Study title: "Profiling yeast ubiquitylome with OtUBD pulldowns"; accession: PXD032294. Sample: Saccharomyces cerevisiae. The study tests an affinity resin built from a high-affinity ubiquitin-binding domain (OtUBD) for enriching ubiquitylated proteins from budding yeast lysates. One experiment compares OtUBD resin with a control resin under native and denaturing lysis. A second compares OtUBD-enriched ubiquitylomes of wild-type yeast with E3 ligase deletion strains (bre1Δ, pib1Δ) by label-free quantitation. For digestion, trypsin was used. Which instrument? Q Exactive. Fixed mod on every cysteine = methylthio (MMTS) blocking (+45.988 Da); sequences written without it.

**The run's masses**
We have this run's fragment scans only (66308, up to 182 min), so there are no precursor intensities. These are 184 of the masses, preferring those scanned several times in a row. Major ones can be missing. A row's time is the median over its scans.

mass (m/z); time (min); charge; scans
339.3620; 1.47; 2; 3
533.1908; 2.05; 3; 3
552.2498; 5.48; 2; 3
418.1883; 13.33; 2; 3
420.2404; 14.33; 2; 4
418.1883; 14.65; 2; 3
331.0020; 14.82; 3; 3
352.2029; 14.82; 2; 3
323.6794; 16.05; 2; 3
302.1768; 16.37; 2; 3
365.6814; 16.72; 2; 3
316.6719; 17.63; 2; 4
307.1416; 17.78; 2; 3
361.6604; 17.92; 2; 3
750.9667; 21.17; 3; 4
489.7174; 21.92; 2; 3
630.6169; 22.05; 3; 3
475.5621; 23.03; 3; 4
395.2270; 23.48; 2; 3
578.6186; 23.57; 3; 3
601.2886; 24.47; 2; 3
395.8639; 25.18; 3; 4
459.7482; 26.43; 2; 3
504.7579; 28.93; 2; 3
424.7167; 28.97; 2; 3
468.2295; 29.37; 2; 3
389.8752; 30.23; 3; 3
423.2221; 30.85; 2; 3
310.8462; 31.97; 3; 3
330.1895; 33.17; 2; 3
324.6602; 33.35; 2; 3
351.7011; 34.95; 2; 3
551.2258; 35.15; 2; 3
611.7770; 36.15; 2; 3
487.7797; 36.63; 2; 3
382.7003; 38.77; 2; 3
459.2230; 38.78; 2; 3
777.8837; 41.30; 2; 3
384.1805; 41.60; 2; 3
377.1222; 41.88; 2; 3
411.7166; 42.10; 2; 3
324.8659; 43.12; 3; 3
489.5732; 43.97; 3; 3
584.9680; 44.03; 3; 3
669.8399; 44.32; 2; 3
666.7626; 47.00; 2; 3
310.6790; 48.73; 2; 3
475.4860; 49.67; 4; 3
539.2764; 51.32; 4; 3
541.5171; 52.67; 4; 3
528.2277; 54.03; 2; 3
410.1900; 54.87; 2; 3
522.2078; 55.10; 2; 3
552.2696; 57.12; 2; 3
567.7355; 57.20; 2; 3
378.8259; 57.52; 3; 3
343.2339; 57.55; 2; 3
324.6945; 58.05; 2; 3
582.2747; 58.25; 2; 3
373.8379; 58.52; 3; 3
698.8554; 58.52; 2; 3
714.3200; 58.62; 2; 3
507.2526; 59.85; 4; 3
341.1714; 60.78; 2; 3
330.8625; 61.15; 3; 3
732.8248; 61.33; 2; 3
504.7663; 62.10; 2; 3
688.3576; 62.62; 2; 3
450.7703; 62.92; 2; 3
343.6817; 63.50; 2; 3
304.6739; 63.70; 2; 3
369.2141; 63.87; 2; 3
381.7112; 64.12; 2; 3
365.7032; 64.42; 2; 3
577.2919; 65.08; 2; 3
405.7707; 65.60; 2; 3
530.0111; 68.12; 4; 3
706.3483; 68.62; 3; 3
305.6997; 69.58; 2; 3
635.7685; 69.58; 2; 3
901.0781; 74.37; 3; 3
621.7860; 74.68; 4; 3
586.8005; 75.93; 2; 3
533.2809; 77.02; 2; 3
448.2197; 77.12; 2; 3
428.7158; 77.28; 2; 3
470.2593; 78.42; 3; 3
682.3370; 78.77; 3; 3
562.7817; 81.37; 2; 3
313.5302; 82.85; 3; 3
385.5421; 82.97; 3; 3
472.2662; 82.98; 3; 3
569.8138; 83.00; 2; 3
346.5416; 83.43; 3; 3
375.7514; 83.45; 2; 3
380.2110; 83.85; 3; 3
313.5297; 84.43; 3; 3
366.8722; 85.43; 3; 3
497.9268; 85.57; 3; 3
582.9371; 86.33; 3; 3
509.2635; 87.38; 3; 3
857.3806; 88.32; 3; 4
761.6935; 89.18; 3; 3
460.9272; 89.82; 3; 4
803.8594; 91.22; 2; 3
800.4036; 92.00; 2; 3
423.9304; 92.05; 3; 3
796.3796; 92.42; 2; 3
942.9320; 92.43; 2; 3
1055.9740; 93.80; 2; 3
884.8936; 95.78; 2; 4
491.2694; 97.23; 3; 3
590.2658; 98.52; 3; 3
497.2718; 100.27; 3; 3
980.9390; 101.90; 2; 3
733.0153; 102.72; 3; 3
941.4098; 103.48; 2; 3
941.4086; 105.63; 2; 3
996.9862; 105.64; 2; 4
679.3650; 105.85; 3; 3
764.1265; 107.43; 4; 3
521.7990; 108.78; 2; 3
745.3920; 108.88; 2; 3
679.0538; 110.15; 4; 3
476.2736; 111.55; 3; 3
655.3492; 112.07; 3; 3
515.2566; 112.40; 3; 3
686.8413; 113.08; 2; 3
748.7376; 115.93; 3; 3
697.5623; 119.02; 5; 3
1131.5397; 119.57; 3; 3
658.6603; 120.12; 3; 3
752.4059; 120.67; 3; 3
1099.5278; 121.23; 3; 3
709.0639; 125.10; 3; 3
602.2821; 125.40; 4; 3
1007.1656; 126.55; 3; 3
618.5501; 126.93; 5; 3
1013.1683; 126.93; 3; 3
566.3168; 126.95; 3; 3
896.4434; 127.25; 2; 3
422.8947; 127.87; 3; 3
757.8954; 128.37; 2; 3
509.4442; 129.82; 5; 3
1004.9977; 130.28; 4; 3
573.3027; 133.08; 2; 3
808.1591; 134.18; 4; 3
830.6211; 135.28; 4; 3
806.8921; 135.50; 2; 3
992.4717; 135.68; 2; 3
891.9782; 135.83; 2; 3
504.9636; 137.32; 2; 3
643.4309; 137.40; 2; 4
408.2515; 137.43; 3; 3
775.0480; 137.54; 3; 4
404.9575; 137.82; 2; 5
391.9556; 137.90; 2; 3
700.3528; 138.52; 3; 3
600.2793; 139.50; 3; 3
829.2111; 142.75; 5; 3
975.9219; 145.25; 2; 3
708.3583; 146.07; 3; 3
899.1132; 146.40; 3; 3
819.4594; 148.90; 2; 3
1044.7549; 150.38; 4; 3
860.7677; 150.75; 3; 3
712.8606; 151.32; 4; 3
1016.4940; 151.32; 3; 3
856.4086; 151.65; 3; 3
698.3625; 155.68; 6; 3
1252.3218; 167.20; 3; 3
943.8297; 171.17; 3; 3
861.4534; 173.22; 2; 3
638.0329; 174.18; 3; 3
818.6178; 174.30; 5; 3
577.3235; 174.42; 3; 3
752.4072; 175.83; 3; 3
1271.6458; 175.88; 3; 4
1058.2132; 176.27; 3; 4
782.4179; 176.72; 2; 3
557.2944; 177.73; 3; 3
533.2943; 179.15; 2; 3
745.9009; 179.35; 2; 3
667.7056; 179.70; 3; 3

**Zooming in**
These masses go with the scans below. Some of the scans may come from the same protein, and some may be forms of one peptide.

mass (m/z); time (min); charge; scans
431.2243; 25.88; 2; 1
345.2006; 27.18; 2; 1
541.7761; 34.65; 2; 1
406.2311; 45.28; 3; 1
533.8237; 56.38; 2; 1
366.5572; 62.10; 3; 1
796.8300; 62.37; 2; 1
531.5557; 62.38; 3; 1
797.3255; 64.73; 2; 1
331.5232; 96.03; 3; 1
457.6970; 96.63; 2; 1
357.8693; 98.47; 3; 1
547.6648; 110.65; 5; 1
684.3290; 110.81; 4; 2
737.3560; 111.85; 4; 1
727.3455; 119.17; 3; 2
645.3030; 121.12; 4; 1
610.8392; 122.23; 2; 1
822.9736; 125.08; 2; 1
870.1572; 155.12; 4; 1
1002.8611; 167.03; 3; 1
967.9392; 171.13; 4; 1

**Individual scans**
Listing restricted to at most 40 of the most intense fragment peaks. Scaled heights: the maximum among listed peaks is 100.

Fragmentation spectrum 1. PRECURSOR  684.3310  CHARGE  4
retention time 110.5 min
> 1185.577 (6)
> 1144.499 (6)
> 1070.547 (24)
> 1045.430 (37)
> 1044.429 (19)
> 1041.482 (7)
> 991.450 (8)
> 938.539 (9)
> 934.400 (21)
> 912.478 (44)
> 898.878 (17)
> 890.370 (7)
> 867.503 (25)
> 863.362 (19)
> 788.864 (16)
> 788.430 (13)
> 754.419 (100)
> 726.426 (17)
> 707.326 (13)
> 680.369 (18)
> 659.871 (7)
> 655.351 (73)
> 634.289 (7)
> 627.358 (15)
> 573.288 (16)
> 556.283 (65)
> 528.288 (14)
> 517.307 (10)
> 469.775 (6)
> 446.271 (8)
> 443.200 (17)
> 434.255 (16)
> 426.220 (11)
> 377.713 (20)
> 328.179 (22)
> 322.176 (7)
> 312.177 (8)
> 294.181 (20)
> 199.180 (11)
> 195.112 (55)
Hits: {"RGDNIVVLAACYNNDGTPNKFNHR": "99%"}
Explained peaks: 312.177 -> y2; 328.179 -> b6(2+); 377.713 -> b7(2+); 426.220 -> y3; 434.255 -> b8(2+); 443.200 -> b4; 469.775 -> b9(2+); 528.288 -> a5; 556.283 -> b5; 573.288 -> y4; 627.358 -> a6; 655.351 -> b6; 707.326 -> y12(2+); 726.426 -> a7; 754.419 -> b7; 788.864 -> y13(2+); 863.362 -> y14(2+); 867.503 -> b8; 890.370 -> y15-NH3(2+); 898.878 -> y15(2+); 912.478 -> y7; 934.400 -> y16(2+); 938.539 -> b9; 1070.547 -> y9; 1185.577 -> y10

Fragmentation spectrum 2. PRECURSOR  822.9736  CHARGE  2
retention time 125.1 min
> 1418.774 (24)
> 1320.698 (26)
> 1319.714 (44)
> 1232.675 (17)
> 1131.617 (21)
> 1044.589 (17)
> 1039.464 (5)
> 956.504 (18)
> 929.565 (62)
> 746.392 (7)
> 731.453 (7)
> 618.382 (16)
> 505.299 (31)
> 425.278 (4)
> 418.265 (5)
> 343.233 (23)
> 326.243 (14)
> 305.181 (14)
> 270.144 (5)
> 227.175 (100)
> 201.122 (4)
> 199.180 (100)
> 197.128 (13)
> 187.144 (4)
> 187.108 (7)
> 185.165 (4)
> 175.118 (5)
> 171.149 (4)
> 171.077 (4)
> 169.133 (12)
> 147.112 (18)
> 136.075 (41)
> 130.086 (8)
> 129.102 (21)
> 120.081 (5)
Hits: {"LIVSTSDPTLISISAK": "99%"}
Explained peaks: 129.102 -> y1-H2O; 130.086 -> y1-NH3; 147.112 -> y1; 187.108 -> internal VS; 199.180 -> a2; 201.122 -> y2-NH3; 227.175 -> b2; 305.181 -> y3; 326.243 -> b3; 418.265 -> y4; 425.278 -> internal PTLI; 505.299 -> y5; 618.382 -> y6; 929.565 -> y9; 1044.589 -> y10; 1131.617 -> y11; 1232.675 -> y12; 1319.714 -> y13; 1418.774 -> y14

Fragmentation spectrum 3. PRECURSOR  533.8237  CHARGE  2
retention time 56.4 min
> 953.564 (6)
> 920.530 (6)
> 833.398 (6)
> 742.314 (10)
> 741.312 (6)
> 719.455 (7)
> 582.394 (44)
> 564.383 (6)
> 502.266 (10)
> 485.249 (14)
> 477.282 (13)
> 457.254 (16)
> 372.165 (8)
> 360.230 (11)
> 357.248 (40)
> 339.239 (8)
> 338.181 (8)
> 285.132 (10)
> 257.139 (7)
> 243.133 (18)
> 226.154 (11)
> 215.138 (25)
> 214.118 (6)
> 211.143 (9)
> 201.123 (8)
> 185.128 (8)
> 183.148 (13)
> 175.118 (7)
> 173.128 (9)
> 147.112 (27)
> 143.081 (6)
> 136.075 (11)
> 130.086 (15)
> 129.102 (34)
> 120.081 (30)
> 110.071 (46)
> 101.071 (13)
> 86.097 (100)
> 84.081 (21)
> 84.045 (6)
Hits: {"ISFHPKPLK": "99%"}
Explained peaks: 84.081 -> imm. K-NH3; 86.097 -> imm. L/I; 110.071 -> imm. H; 120.081 -> imm. F; 129.102 -> y1-H2O; 130.086 -> y1-NH3; 147.112 -> y1; 173.128 -> a2; 183.148 -> internal PL-CO; 201.123 -> b2; 211.143 -> internal PL; 226.154 -> internal PK; 257.139 -> internal FH-CO; 285.132 -> internal FH; 339.239 -> y3-H2O; 357.248 -> y3; 360.230 -> y6(2+); 372.165 -> internal SFH; 457.254 -> a4; 477.282 -> y8(2+); 485.249 -> b4; 582.394 -> y5; 719.455 -> y6; 920.530 -> b8

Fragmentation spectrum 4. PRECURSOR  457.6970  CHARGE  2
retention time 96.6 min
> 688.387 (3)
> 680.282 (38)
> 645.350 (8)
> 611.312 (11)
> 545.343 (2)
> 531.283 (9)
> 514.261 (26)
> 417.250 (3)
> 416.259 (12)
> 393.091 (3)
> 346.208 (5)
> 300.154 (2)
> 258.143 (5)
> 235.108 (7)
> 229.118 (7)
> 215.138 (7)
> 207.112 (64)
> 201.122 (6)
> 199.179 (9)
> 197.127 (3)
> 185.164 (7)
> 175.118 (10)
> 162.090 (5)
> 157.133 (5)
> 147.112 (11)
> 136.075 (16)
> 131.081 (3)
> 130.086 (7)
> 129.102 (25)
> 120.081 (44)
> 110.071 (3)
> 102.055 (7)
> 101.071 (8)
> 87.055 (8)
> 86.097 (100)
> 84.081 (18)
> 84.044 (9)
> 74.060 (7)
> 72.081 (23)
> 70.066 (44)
Hits: {"SFCDQIR": "95%"}
Explained peaks: 84.044 -> imm. Q-NH3; 86.097 -> imm. L/I; 101.071 -> imm. Q; 120.081 -> imm. F; 175.118 -> y1; 207.112 -> a2; 235.108 -> b2; 416.259 -> y3; 514.261 -> y4-NH3; 531.283 -> y4; 680.282 -> y5

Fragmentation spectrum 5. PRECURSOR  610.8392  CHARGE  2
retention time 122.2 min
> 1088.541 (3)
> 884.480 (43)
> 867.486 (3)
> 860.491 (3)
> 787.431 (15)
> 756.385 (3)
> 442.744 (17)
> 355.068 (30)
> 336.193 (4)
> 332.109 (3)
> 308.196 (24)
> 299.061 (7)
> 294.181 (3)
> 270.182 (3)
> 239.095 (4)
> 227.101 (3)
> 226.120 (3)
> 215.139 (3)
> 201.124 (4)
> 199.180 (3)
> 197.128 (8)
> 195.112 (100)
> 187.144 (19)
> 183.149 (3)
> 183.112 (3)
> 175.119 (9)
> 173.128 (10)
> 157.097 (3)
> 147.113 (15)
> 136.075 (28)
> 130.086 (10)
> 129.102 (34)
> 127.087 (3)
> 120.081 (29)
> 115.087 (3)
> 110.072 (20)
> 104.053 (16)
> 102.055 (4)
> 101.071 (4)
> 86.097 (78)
Hits: none found

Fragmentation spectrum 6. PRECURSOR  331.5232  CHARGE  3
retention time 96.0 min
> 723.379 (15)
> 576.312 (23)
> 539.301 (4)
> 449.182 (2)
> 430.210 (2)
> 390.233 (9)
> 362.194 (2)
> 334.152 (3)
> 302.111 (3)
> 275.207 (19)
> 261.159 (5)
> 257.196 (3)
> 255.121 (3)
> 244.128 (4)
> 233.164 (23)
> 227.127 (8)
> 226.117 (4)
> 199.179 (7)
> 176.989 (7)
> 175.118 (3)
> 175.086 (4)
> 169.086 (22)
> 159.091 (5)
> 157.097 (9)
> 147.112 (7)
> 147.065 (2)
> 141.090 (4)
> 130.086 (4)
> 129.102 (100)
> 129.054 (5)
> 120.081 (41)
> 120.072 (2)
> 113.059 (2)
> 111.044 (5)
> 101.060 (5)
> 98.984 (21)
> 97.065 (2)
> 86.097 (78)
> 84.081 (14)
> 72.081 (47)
Hits: {"GVLFWDKK": "99%"}
Explained peaks: 72.081 -> imm. V; 84.081 -> imm. K-NH3; 86.097 -> imm. L/I; 120.081 -> imm. F; 129.102 -> a2; 130.086 -> y1-NH3; 147.112 -> y1; 157.097 -> b2; 159.091 -> imm. W; 233.164 -> internal LF-CO; 244.128 -> internal DK; 257.196 -> y2-H2O; 261.159 -> internal LF; 275.207 -> y2; 302.111 -> internal WD; 334.152 -> internal FW; 362.194 -> y5(2+); 390.233 -> y3; 430.210 -> internal WDK; 449.182 -> internal FWD; 576.312 -> y4; 723.379 -> y5

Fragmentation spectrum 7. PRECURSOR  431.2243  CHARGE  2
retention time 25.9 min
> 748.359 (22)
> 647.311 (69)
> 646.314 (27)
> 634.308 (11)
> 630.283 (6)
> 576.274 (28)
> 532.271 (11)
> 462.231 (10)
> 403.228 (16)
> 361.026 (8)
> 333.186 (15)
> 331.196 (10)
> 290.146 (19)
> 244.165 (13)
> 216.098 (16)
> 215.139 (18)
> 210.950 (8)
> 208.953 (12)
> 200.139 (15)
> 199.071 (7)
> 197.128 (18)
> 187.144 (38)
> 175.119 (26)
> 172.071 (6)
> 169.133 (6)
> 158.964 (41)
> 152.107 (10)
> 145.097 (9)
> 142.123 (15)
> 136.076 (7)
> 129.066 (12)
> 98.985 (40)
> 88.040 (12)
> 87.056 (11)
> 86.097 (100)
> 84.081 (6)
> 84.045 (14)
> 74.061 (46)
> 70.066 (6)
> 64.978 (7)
Hits: {"LTANETGR": "99%"}
Explained peaks: 74.061 -> imm. T; 84.045 -> imm. E-H2O; 86.097 -> imm. L/I; 87.056 -> imm. N; 175.119 -> y1; 187.144 -> a2; 197.128 -> b2-H2O; 215.139 -> b2; 333.186 -> y3; 462.231 -> y4; 576.274 -> y5; 630.283 -> y6-NH3; 647.311 -> y6; 748.359 -> y7

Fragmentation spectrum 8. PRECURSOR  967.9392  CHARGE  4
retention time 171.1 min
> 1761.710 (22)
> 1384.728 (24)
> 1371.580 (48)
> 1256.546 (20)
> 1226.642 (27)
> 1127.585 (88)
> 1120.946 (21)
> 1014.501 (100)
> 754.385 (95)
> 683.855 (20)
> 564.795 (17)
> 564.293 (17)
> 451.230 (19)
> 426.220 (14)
Hits: {"RPASNIDPYLVTGIMCETVCGAIDNADM[Oxidation]TKEFER picked at isotope +1": "90%"}
Explained peaks: 426.220 -> b8(2+); 451.230 -> y3; 564.293 -> b10(2+); 564.795 -> b10(2+)+i; 683.855 -> b13-H2O(2+); 754.385 -> b7; 1014.501 -> b9; 1127.585 -> b10; 1226.642 -> b11; 1256.546 -> y10; 1371.580 -> y11; 1384.728 -> b13; 1761.710 -> y15

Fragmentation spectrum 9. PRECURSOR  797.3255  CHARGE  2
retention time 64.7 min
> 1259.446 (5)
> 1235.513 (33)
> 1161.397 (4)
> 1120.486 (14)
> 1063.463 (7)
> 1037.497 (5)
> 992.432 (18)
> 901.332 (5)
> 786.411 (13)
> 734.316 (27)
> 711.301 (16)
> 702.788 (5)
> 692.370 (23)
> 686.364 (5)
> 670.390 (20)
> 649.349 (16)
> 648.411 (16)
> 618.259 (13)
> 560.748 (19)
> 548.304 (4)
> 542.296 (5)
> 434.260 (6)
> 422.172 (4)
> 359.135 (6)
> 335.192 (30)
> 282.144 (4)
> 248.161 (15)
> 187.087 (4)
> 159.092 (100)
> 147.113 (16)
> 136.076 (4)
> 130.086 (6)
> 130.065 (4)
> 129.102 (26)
Hits: {"GDWN[Deamidated]GAGCHTNVSTK": "99%"}
Explained peaks: 129.102 -> y1-H2O; 130.086 -> y1-NH3; 147.113 -> y1; 159.092 -> imm. W; 248.161 -> y2; 335.192 -> y3; 359.135 -> b3; 434.260 -> y4; 548.304 -> y5; 560.748 -> y11(2+); 618.259 -> y12(2+); 649.349 -> y6; 702.788 -> y13-NH3(2+); 711.301 -> y13(2+); 786.411 -> y7; 992.432 -> y9; 1063.463 -> y10; 1120.486 -> y11; 1235.513 -> y12; 1259.446 -> b12

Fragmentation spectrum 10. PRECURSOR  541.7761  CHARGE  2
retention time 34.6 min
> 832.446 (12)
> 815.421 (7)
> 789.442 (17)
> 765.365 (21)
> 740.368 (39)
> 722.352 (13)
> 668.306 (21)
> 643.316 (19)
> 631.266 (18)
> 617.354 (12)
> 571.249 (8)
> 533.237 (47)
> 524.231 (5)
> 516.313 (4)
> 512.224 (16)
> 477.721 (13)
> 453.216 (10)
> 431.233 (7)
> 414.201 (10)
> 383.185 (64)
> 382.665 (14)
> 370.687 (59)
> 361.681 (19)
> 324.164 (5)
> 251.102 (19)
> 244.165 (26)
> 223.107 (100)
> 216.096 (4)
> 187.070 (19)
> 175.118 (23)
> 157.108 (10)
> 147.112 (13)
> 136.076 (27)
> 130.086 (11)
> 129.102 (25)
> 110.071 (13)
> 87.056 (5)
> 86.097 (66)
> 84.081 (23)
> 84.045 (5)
Hits: unidentified

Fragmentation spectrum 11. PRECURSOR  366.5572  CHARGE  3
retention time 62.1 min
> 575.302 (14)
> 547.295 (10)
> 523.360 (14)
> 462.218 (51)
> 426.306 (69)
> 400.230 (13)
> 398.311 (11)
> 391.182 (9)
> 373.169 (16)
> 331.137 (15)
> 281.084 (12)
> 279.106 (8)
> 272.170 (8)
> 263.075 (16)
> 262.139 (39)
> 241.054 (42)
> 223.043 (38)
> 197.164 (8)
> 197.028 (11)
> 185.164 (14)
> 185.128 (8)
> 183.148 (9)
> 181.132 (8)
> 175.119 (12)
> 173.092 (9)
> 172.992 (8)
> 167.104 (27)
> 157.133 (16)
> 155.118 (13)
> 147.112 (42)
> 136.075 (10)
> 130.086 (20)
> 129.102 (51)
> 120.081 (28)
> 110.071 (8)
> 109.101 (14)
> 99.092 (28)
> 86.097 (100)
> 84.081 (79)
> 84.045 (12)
Hits: {"KILAPLAEDK": "99%"}
Explained peaks: 84.045 -> imm. E-H2O; 84.081 -> imm. K-NH3; 86.097 -> imm. L/I; 129.102 -> y1-H2O; 130.086 -> y1-NH3; 147.112 -> y1; 157.133 -> internal LA-CO; 185.128 -> internal LA; 262.139 -> y2; 373.169 -> y3-H2O; 391.182 -> y3; 398.311 -> a4; 426.306 -> b4; 462.218 -> y4; 523.360 -> b5; 575.302 -> y5

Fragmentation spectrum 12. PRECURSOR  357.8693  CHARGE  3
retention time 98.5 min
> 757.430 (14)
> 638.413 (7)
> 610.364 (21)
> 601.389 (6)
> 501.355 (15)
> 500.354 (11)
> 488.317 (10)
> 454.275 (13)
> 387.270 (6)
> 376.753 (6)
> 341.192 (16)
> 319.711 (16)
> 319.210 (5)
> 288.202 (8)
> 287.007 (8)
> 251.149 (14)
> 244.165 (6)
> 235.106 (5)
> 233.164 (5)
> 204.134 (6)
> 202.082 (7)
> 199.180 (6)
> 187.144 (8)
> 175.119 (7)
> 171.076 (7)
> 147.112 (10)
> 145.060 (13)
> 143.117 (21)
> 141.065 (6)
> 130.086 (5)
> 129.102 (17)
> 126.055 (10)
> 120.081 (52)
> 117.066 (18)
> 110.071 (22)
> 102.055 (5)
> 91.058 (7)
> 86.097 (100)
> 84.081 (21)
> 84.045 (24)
Hits: {"SGGIFGVLHGK": "99%"}
Explained peaks: 84.081 -> imm. K-NH3; 86.097 -> imm. L/I; 110.071 -> imm. H; 117.066 -> a2; 120.081 -> imm. F; 129.102 -> y1-H2O; 130.086 -> y1-NH3; 145.060 -> b2; 147.112 -> y1; 202.082 -> b3; 204.134 -> y2; 251.149 -> internal LH; 341.192 -> y3; 454.275 -> y4; 610.364 -> y6; 757.430 -> y7

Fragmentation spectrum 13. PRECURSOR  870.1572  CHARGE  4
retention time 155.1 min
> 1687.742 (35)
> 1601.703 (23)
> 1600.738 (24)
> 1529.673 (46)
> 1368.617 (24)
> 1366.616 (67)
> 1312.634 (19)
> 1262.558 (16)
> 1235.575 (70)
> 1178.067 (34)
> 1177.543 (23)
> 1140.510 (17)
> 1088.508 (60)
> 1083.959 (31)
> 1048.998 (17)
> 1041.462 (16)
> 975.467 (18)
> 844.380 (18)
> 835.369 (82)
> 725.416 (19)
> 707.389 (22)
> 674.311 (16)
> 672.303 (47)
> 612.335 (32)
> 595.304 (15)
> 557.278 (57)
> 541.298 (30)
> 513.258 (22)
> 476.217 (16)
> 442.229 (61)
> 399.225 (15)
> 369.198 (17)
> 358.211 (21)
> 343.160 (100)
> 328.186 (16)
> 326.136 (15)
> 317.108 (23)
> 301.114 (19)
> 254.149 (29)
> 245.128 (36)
Hits: none found

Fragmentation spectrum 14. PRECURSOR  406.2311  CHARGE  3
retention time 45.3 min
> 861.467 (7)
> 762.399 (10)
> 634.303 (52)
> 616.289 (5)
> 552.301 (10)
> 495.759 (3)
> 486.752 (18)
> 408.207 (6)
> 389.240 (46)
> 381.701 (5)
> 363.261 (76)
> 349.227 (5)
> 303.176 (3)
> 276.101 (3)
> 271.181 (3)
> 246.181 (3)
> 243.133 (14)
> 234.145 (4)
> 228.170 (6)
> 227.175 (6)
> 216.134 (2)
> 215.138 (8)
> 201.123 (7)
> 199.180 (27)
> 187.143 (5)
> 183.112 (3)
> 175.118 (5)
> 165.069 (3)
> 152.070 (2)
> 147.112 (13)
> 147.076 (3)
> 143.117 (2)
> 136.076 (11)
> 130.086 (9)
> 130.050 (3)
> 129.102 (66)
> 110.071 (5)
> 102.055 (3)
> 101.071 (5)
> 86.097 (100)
Hits: {"ILEVKPESSSK": "99%"}
Explained peaks: 86.097 -> imm. L/I; 102.055 -> imm. E; 129.102 -> y1-H2O; 130.086 -> y1-NH3; 147.112 -> y1; 199.180 -> a2; 215.138 -> internal LE-CO; 216.134 -> y2-H2O; 227.175 -> b2; 228.170 -> internal VK; 234.145 -> y2; 243.133 -> internal LE; 381.701 -> y7(2+); 408.207 -> y4; 486.752 -> y9-H2O(2+); 495.759 -> y9(2+); 552.301 -> y10(2+); 616.289 -> y6-H2O; 634.303 -> y6; 762.399 -> y7; 861.467 -> y8

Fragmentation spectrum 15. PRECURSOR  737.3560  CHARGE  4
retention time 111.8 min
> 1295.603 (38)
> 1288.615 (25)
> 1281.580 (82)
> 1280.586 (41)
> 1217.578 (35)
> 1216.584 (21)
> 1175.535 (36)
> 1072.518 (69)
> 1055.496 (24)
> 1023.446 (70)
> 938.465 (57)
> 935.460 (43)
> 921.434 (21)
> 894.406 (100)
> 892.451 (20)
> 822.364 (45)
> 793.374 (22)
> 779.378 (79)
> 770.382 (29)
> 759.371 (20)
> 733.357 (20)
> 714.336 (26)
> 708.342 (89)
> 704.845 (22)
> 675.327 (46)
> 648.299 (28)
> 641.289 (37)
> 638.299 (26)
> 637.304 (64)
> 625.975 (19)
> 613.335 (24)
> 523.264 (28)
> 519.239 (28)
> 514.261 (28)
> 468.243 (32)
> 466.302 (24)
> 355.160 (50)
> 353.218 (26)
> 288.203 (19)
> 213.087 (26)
Hits: unassigned

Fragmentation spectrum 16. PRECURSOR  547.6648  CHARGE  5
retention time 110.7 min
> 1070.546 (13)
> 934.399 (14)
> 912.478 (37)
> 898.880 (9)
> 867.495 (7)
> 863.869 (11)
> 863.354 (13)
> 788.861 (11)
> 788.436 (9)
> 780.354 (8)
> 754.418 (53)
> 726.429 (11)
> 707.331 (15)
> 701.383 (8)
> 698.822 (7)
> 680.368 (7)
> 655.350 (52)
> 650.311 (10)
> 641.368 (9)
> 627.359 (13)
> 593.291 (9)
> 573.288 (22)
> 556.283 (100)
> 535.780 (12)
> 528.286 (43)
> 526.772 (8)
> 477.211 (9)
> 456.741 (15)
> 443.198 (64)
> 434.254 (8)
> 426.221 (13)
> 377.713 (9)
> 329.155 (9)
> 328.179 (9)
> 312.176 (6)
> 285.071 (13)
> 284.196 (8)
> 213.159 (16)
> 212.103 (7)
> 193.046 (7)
The same neutral mass as scan 1, in a different charge state and at about the same time. Recurring here: that scan's y4, y7, y9, y12(2+), y13(2+), y14(2+), y15(2+) and y16(2+).
Hits: {"RGDNIVVLAACYNNDGTPNKFNHR": "99%"}
Explained peaks: 212.103 -> internal PN; 213.159 -> internal IV; 284.196 -> internal VLA; 312.176 -> y2; 328.179 -> b6(2+); 329.155 -> b3; 377.713 -> b7(2+); 426.221 -> y3; 434.254 -> b8(2+); 443.198 -> b4; 456.741 -> y7(2+); 526.772 -> y9-H2O(2+); 528.286 -> a5; 535.780 -> y9(2+); 556.283 -> b5; 573.288 -> y4; 593.291 -> y10(2+); 627.359 -> a6; 650.311 -> y11(2+); 655.350 -> b6; 698.822 -> y12-NH3(2+); 701.383 -> y5; 707.331 -> y12(2+); 754.418 -> b7; 780.354 -> y13-NH3(2+); 788.861 -> y13(2+); 863.354 -> y14(2+); 867.495 -> b8; 898.880 -> y15(2+); 912.478 -> y7; 934.399 -> y16(2+); 1070.546 -> y9

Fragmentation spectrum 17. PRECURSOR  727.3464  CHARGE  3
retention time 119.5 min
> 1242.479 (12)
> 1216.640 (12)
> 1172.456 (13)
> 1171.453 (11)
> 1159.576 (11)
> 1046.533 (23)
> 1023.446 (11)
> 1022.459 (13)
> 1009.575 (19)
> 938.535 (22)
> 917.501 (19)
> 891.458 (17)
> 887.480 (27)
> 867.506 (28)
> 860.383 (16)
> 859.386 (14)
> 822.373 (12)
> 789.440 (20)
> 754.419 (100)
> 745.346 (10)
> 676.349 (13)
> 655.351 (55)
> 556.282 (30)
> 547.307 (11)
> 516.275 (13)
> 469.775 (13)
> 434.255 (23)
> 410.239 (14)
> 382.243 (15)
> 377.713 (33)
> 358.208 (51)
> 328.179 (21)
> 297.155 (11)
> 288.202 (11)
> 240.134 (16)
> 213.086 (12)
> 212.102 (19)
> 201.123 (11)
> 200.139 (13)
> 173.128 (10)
Relative to scan 16, the neutral mass is about 554.27 Da lighter. The peaks in common include scan 16's b5, b6, b6(2+), b7, b7(2+), b8 and b8(2+). Moved by the same mass: that scan's y7 to 358.208 (y3 here), y9 to 516.275 (y5 here).
Hits: {"RGDNIVVLAACYNNDGTPNK": "99%"}
Explained peaks: 212.102 -> internal PN; 328.179 -> b6(2+); 358.208 -> y3; 377.713 -> b7(2+); 434.255 -> b8(2+); 469.775 -> b9(2+); 516.275 -> y5; 556.282 -> b5; 655.351 -> b6; 745.346 -> y7; 754.419 -> b7; 859.386 -> y8; 867.506 -> b8; 938.535 -> b9; 1009.575 -> b10; 1022.459 -> y9; 1171.453 -> y10; 1172.456 -> y10+i; 1242.479 -> y11

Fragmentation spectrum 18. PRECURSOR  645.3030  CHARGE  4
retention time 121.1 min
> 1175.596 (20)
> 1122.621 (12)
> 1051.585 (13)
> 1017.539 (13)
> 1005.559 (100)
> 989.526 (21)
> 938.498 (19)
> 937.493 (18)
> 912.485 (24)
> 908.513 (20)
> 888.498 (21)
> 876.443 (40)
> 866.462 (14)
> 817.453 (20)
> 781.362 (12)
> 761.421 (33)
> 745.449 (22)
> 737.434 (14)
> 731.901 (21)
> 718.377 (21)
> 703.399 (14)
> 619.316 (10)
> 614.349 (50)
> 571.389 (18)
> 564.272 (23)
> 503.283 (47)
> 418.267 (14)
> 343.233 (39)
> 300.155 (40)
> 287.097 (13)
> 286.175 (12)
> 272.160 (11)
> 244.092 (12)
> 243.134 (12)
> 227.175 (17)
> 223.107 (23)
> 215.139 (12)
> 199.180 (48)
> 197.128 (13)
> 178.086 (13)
Hits: {"GDNIVVLAACYNNDGTPNKFNHR": "55%"}
Explained peaks: 287.097 -> b3; 912.485 -> y7

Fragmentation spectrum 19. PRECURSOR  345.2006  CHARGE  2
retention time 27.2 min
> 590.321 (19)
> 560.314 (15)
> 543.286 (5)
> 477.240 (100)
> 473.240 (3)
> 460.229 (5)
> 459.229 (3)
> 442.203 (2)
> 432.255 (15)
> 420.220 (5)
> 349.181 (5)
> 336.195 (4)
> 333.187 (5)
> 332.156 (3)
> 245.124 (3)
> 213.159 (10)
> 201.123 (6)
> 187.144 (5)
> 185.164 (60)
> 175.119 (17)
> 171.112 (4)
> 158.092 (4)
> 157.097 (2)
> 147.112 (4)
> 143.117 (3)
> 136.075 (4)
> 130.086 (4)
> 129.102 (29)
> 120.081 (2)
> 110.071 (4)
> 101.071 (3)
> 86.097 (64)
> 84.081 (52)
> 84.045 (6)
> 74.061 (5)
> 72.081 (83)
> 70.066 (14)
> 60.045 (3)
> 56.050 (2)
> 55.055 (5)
Hits: {"VLGASSR": "99%"}
Explained peaks: 60.045 -> imm. S; 72.081 -> imm. V; 86.097 -> imm. L/I; 143.117 -> internal LG-CO; 158.092 -> y1-NH3; 171.112 -> internal LG; 175.119 -> y1; 185.164 -> a2; 213.159 -> b2; 245.124 -> y2-NH3; 332.156 -> y3-NH3; 336.195 -> p-H2O(2+); 349.181 -> y3; 420.220 -> y4; 459.229 -> y5-H2O; 477.240 -> y5; 590.321 -> y6

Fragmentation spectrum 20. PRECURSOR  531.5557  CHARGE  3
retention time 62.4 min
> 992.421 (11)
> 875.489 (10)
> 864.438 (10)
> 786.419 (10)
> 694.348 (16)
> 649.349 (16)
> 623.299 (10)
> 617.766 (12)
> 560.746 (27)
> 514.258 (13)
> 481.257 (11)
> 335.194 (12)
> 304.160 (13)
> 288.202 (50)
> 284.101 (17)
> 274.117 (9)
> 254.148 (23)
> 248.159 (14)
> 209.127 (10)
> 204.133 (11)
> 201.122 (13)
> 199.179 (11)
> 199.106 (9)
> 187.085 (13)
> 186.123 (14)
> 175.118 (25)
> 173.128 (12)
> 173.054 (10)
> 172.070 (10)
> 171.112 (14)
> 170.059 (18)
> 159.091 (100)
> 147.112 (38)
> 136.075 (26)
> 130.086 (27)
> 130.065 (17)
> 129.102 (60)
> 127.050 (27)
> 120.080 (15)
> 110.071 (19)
Compared with scan 9, this peptide measures about 0.99 Da lighter. Shared peaks include scan 9's y1, y2, y3, y6, y9 and y11(2+). Shifted by that mass, divided by the ion's charge: that scan's y12(2+) to 617.766.
Hits: {"GDWNGAGCHTNVSTK": "99%"}
Explained peaks: 110.071 -> imm. H; 129.102 -> y1-H2O; 130.086 -> y1-NH3; 147.112 -> y1; 159.091 -> imm. W; 173.054 -> b2; 248.159 -> y2; 335.194 -> y3; 560.746 -> y11(2+); 617.766 -> y12(2+); 649.349 -> y6; 992.421 -> y9

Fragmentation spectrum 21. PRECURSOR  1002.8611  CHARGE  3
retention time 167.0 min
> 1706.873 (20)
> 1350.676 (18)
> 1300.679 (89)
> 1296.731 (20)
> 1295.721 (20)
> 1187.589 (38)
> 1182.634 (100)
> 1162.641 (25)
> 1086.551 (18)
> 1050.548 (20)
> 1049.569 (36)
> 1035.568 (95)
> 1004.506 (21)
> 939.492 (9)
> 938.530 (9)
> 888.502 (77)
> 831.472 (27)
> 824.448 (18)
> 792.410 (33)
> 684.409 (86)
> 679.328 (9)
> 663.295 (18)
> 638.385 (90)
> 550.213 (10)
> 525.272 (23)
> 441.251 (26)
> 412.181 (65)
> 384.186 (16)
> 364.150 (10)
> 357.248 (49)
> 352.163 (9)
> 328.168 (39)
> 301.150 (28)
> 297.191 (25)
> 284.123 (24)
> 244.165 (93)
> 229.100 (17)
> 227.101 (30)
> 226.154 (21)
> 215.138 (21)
Hits: {"ITFDGEPAKLDLPEGQLFFGFPMVLPK": "99%"}
Explained peaks: 215.138 -> b2; 226.154 -> y2-H2O; 227.101 -> internal EP; 229.100 -> internal PM; 244.165 -> y2; 284.123 -> internal GEP; 297.191 -> internal PAK; 328.168 -> internal PMV; 352.163 -> internal FFG; 357.248 -> y3; 364.150 -> internal TFD; 412.181 -> internal PEGQ; 441.251 -> internal PMVL; 638.385 -> internal PAKLDL; 663.295 -> b6; 684.409 -> y6; 792.410 -> b15(2+); 831.472 -> y7; 888.502 -> y8; 1035.568 -> y9; 1182.634 -> y10; 1187.589 -> b11; 1295.721 -> y11; 1296.731 -> y11+i; 1300.679 -> b12; 1706.873 -> y15

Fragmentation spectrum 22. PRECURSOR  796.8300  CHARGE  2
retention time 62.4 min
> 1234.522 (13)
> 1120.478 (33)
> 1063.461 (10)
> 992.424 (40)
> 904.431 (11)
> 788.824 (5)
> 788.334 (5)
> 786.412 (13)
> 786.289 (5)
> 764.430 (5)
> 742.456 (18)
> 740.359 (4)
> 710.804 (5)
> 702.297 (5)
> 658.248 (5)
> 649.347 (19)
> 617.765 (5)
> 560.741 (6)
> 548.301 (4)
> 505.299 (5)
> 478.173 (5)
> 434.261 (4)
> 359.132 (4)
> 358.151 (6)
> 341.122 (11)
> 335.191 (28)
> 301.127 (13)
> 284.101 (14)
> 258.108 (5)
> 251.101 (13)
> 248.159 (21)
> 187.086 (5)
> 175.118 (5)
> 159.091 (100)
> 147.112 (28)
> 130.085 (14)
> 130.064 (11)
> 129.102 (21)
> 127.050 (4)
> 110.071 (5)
The same neutral mass as scan 20, in a different charge state and at about the same time. Recurring here: that scan's y1, y2, y3, y6, y9, y11(2+) and y12(2+).
Hits: {"GDWNGAGCHTNVSTK": "99%"}
Explained peaks: 110.071 -> imm. H; 129.102 -> y1-H2O; 130.085 -> y1-NH3; 147.112 -> y1; 159.091 -> imm. W; 248.159 -> y2; 301.127 -> internal WN; 335.191 -> y3; 341.122 -> b3-H2O; 358.151 -> internal WNG; 359.132 -> b3; 434.261 -> y4; 548.301 -> y5; 560.741 -> y11(2+); 617.765 -> y12(2+); 649.347 -> y6; 658.248 -> b7; 702.297 -> y13-NH3(2+); 710.804 -> y13(2+); 786.412 -> y7; 992.424 -> y9; 1063.461 -> y10; 1120.478 -> y11; 1234.522 -> y12

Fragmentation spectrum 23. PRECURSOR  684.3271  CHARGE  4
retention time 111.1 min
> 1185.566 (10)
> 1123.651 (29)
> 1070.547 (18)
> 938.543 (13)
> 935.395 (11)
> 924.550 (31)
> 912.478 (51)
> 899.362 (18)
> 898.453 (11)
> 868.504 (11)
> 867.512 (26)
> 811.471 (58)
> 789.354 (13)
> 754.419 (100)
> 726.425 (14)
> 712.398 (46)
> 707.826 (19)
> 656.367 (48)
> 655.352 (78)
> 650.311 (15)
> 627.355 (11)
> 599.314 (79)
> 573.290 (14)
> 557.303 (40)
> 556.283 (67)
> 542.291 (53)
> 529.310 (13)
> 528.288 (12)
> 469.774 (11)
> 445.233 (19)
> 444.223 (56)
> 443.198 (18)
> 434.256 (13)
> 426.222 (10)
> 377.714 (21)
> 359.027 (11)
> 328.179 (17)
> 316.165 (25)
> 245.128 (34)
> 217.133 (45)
Same neutral mass as scan 16, at another charge and at about the same time. Recurring here: that scan's b7(2+), b8, b8(2+), y3, y4, y7, y9 and y11(2+).
Hits: {"RGDNIVVLAACYNNDGTPNKFNHR": "99%"}
Explained peaks: 328.179 -> b6(2+); 377.714 -> b7(2+); 426.222 -> y3; 434.256 -> b8(2+); 443.198 -> b4; 469.774 -> b9(2+); 528.288 -> a5; 556.283 -> b5; 573.290 -> y4; 627.355 -> a6; 650.311 -> y11(2+); 655.352 -> b6; 726.425 -> a7; 754.419 -> b7; 867.512 -> b8; 912.478 -> y7; 938.543 -> b9; 1070.547 -> y9; 1185.566 -> y10

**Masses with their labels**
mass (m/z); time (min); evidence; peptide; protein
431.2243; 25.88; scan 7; LTANETGR; UFD1
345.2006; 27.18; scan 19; VLGASSR; HOM2
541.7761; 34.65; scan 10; unknown; -
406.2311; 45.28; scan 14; ILEVKPESSSK; UFD1
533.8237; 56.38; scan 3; ISFHPKPLK; GLN1
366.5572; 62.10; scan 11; KILAPLAEDK; HOM2
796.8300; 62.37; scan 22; GDWNGAGCHTNVSTK; GLN1
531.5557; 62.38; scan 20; GDWNGAGCHTNVSTK; GLN1
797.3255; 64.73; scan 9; GDWN[Deamidated]GAGCHTNVSTK; GLN1
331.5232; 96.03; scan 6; GVLFWDKK; TUP1
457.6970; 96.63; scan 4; SFCDQIR; RAV2
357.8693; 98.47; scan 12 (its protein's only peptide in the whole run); SGGIFGVLHGK; FMP42 (rests on one peptide)
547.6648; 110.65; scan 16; RGDNIVVLAACYNNDGTPNKFNHR; GLN1
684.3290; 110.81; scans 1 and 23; RGDNIVVLAACYNNDGTPNKFNHR; GLN1
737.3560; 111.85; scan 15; unknown; -
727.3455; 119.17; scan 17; RGDNIVVLAACYNNDGTPNK; GLN1
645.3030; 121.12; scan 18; GDNIVVLAACYNNDGTPNKFNHR (uncertain); GLN1, if the peptide is right
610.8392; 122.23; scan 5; unknown; -
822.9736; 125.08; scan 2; LIVSTSDPTLISISAK; RAV2
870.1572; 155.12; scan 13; unknown; -
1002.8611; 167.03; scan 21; ITFDGEPAKLDLPEGQLFFGFPMVLPK; UFD1
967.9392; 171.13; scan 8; RPASNIDPYLVTGIMCETVCGAIDNADM[Oxidation]TKEFER picked at isotope +1; GLN1

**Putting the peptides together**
- Scans 1, 3, 8, 9, 16, 17, 20, 22 and 23: 5 peptides of Glutamine synthetase (GLN1, P32288). These scans cover residues 88-111, 233-256 and 334-367 of its 370 residues. Scan 18 may belong here too.
- Scans 2 and 4: 2 peptides of Regulator of V-ATPase in vacuolar membrane protein 2 (RAV2, Q03956). These scans cover residues 239-245 and 311-326 of its 351 residues.
- Scans 7, 14 and 21: 3 peptides of Ubiquitin fusion degradation protein 1 (UFD1, P53044). These scans cover residues 71-78, 173-183 and 283-309 of its 361 residues.
- Scans 11 and 19: 2 peptides of Aspartate-semialdehyde dehydrogenase (HOM2, P13663). These scans cover residues 34-40 and 221-230 of its 365 residues.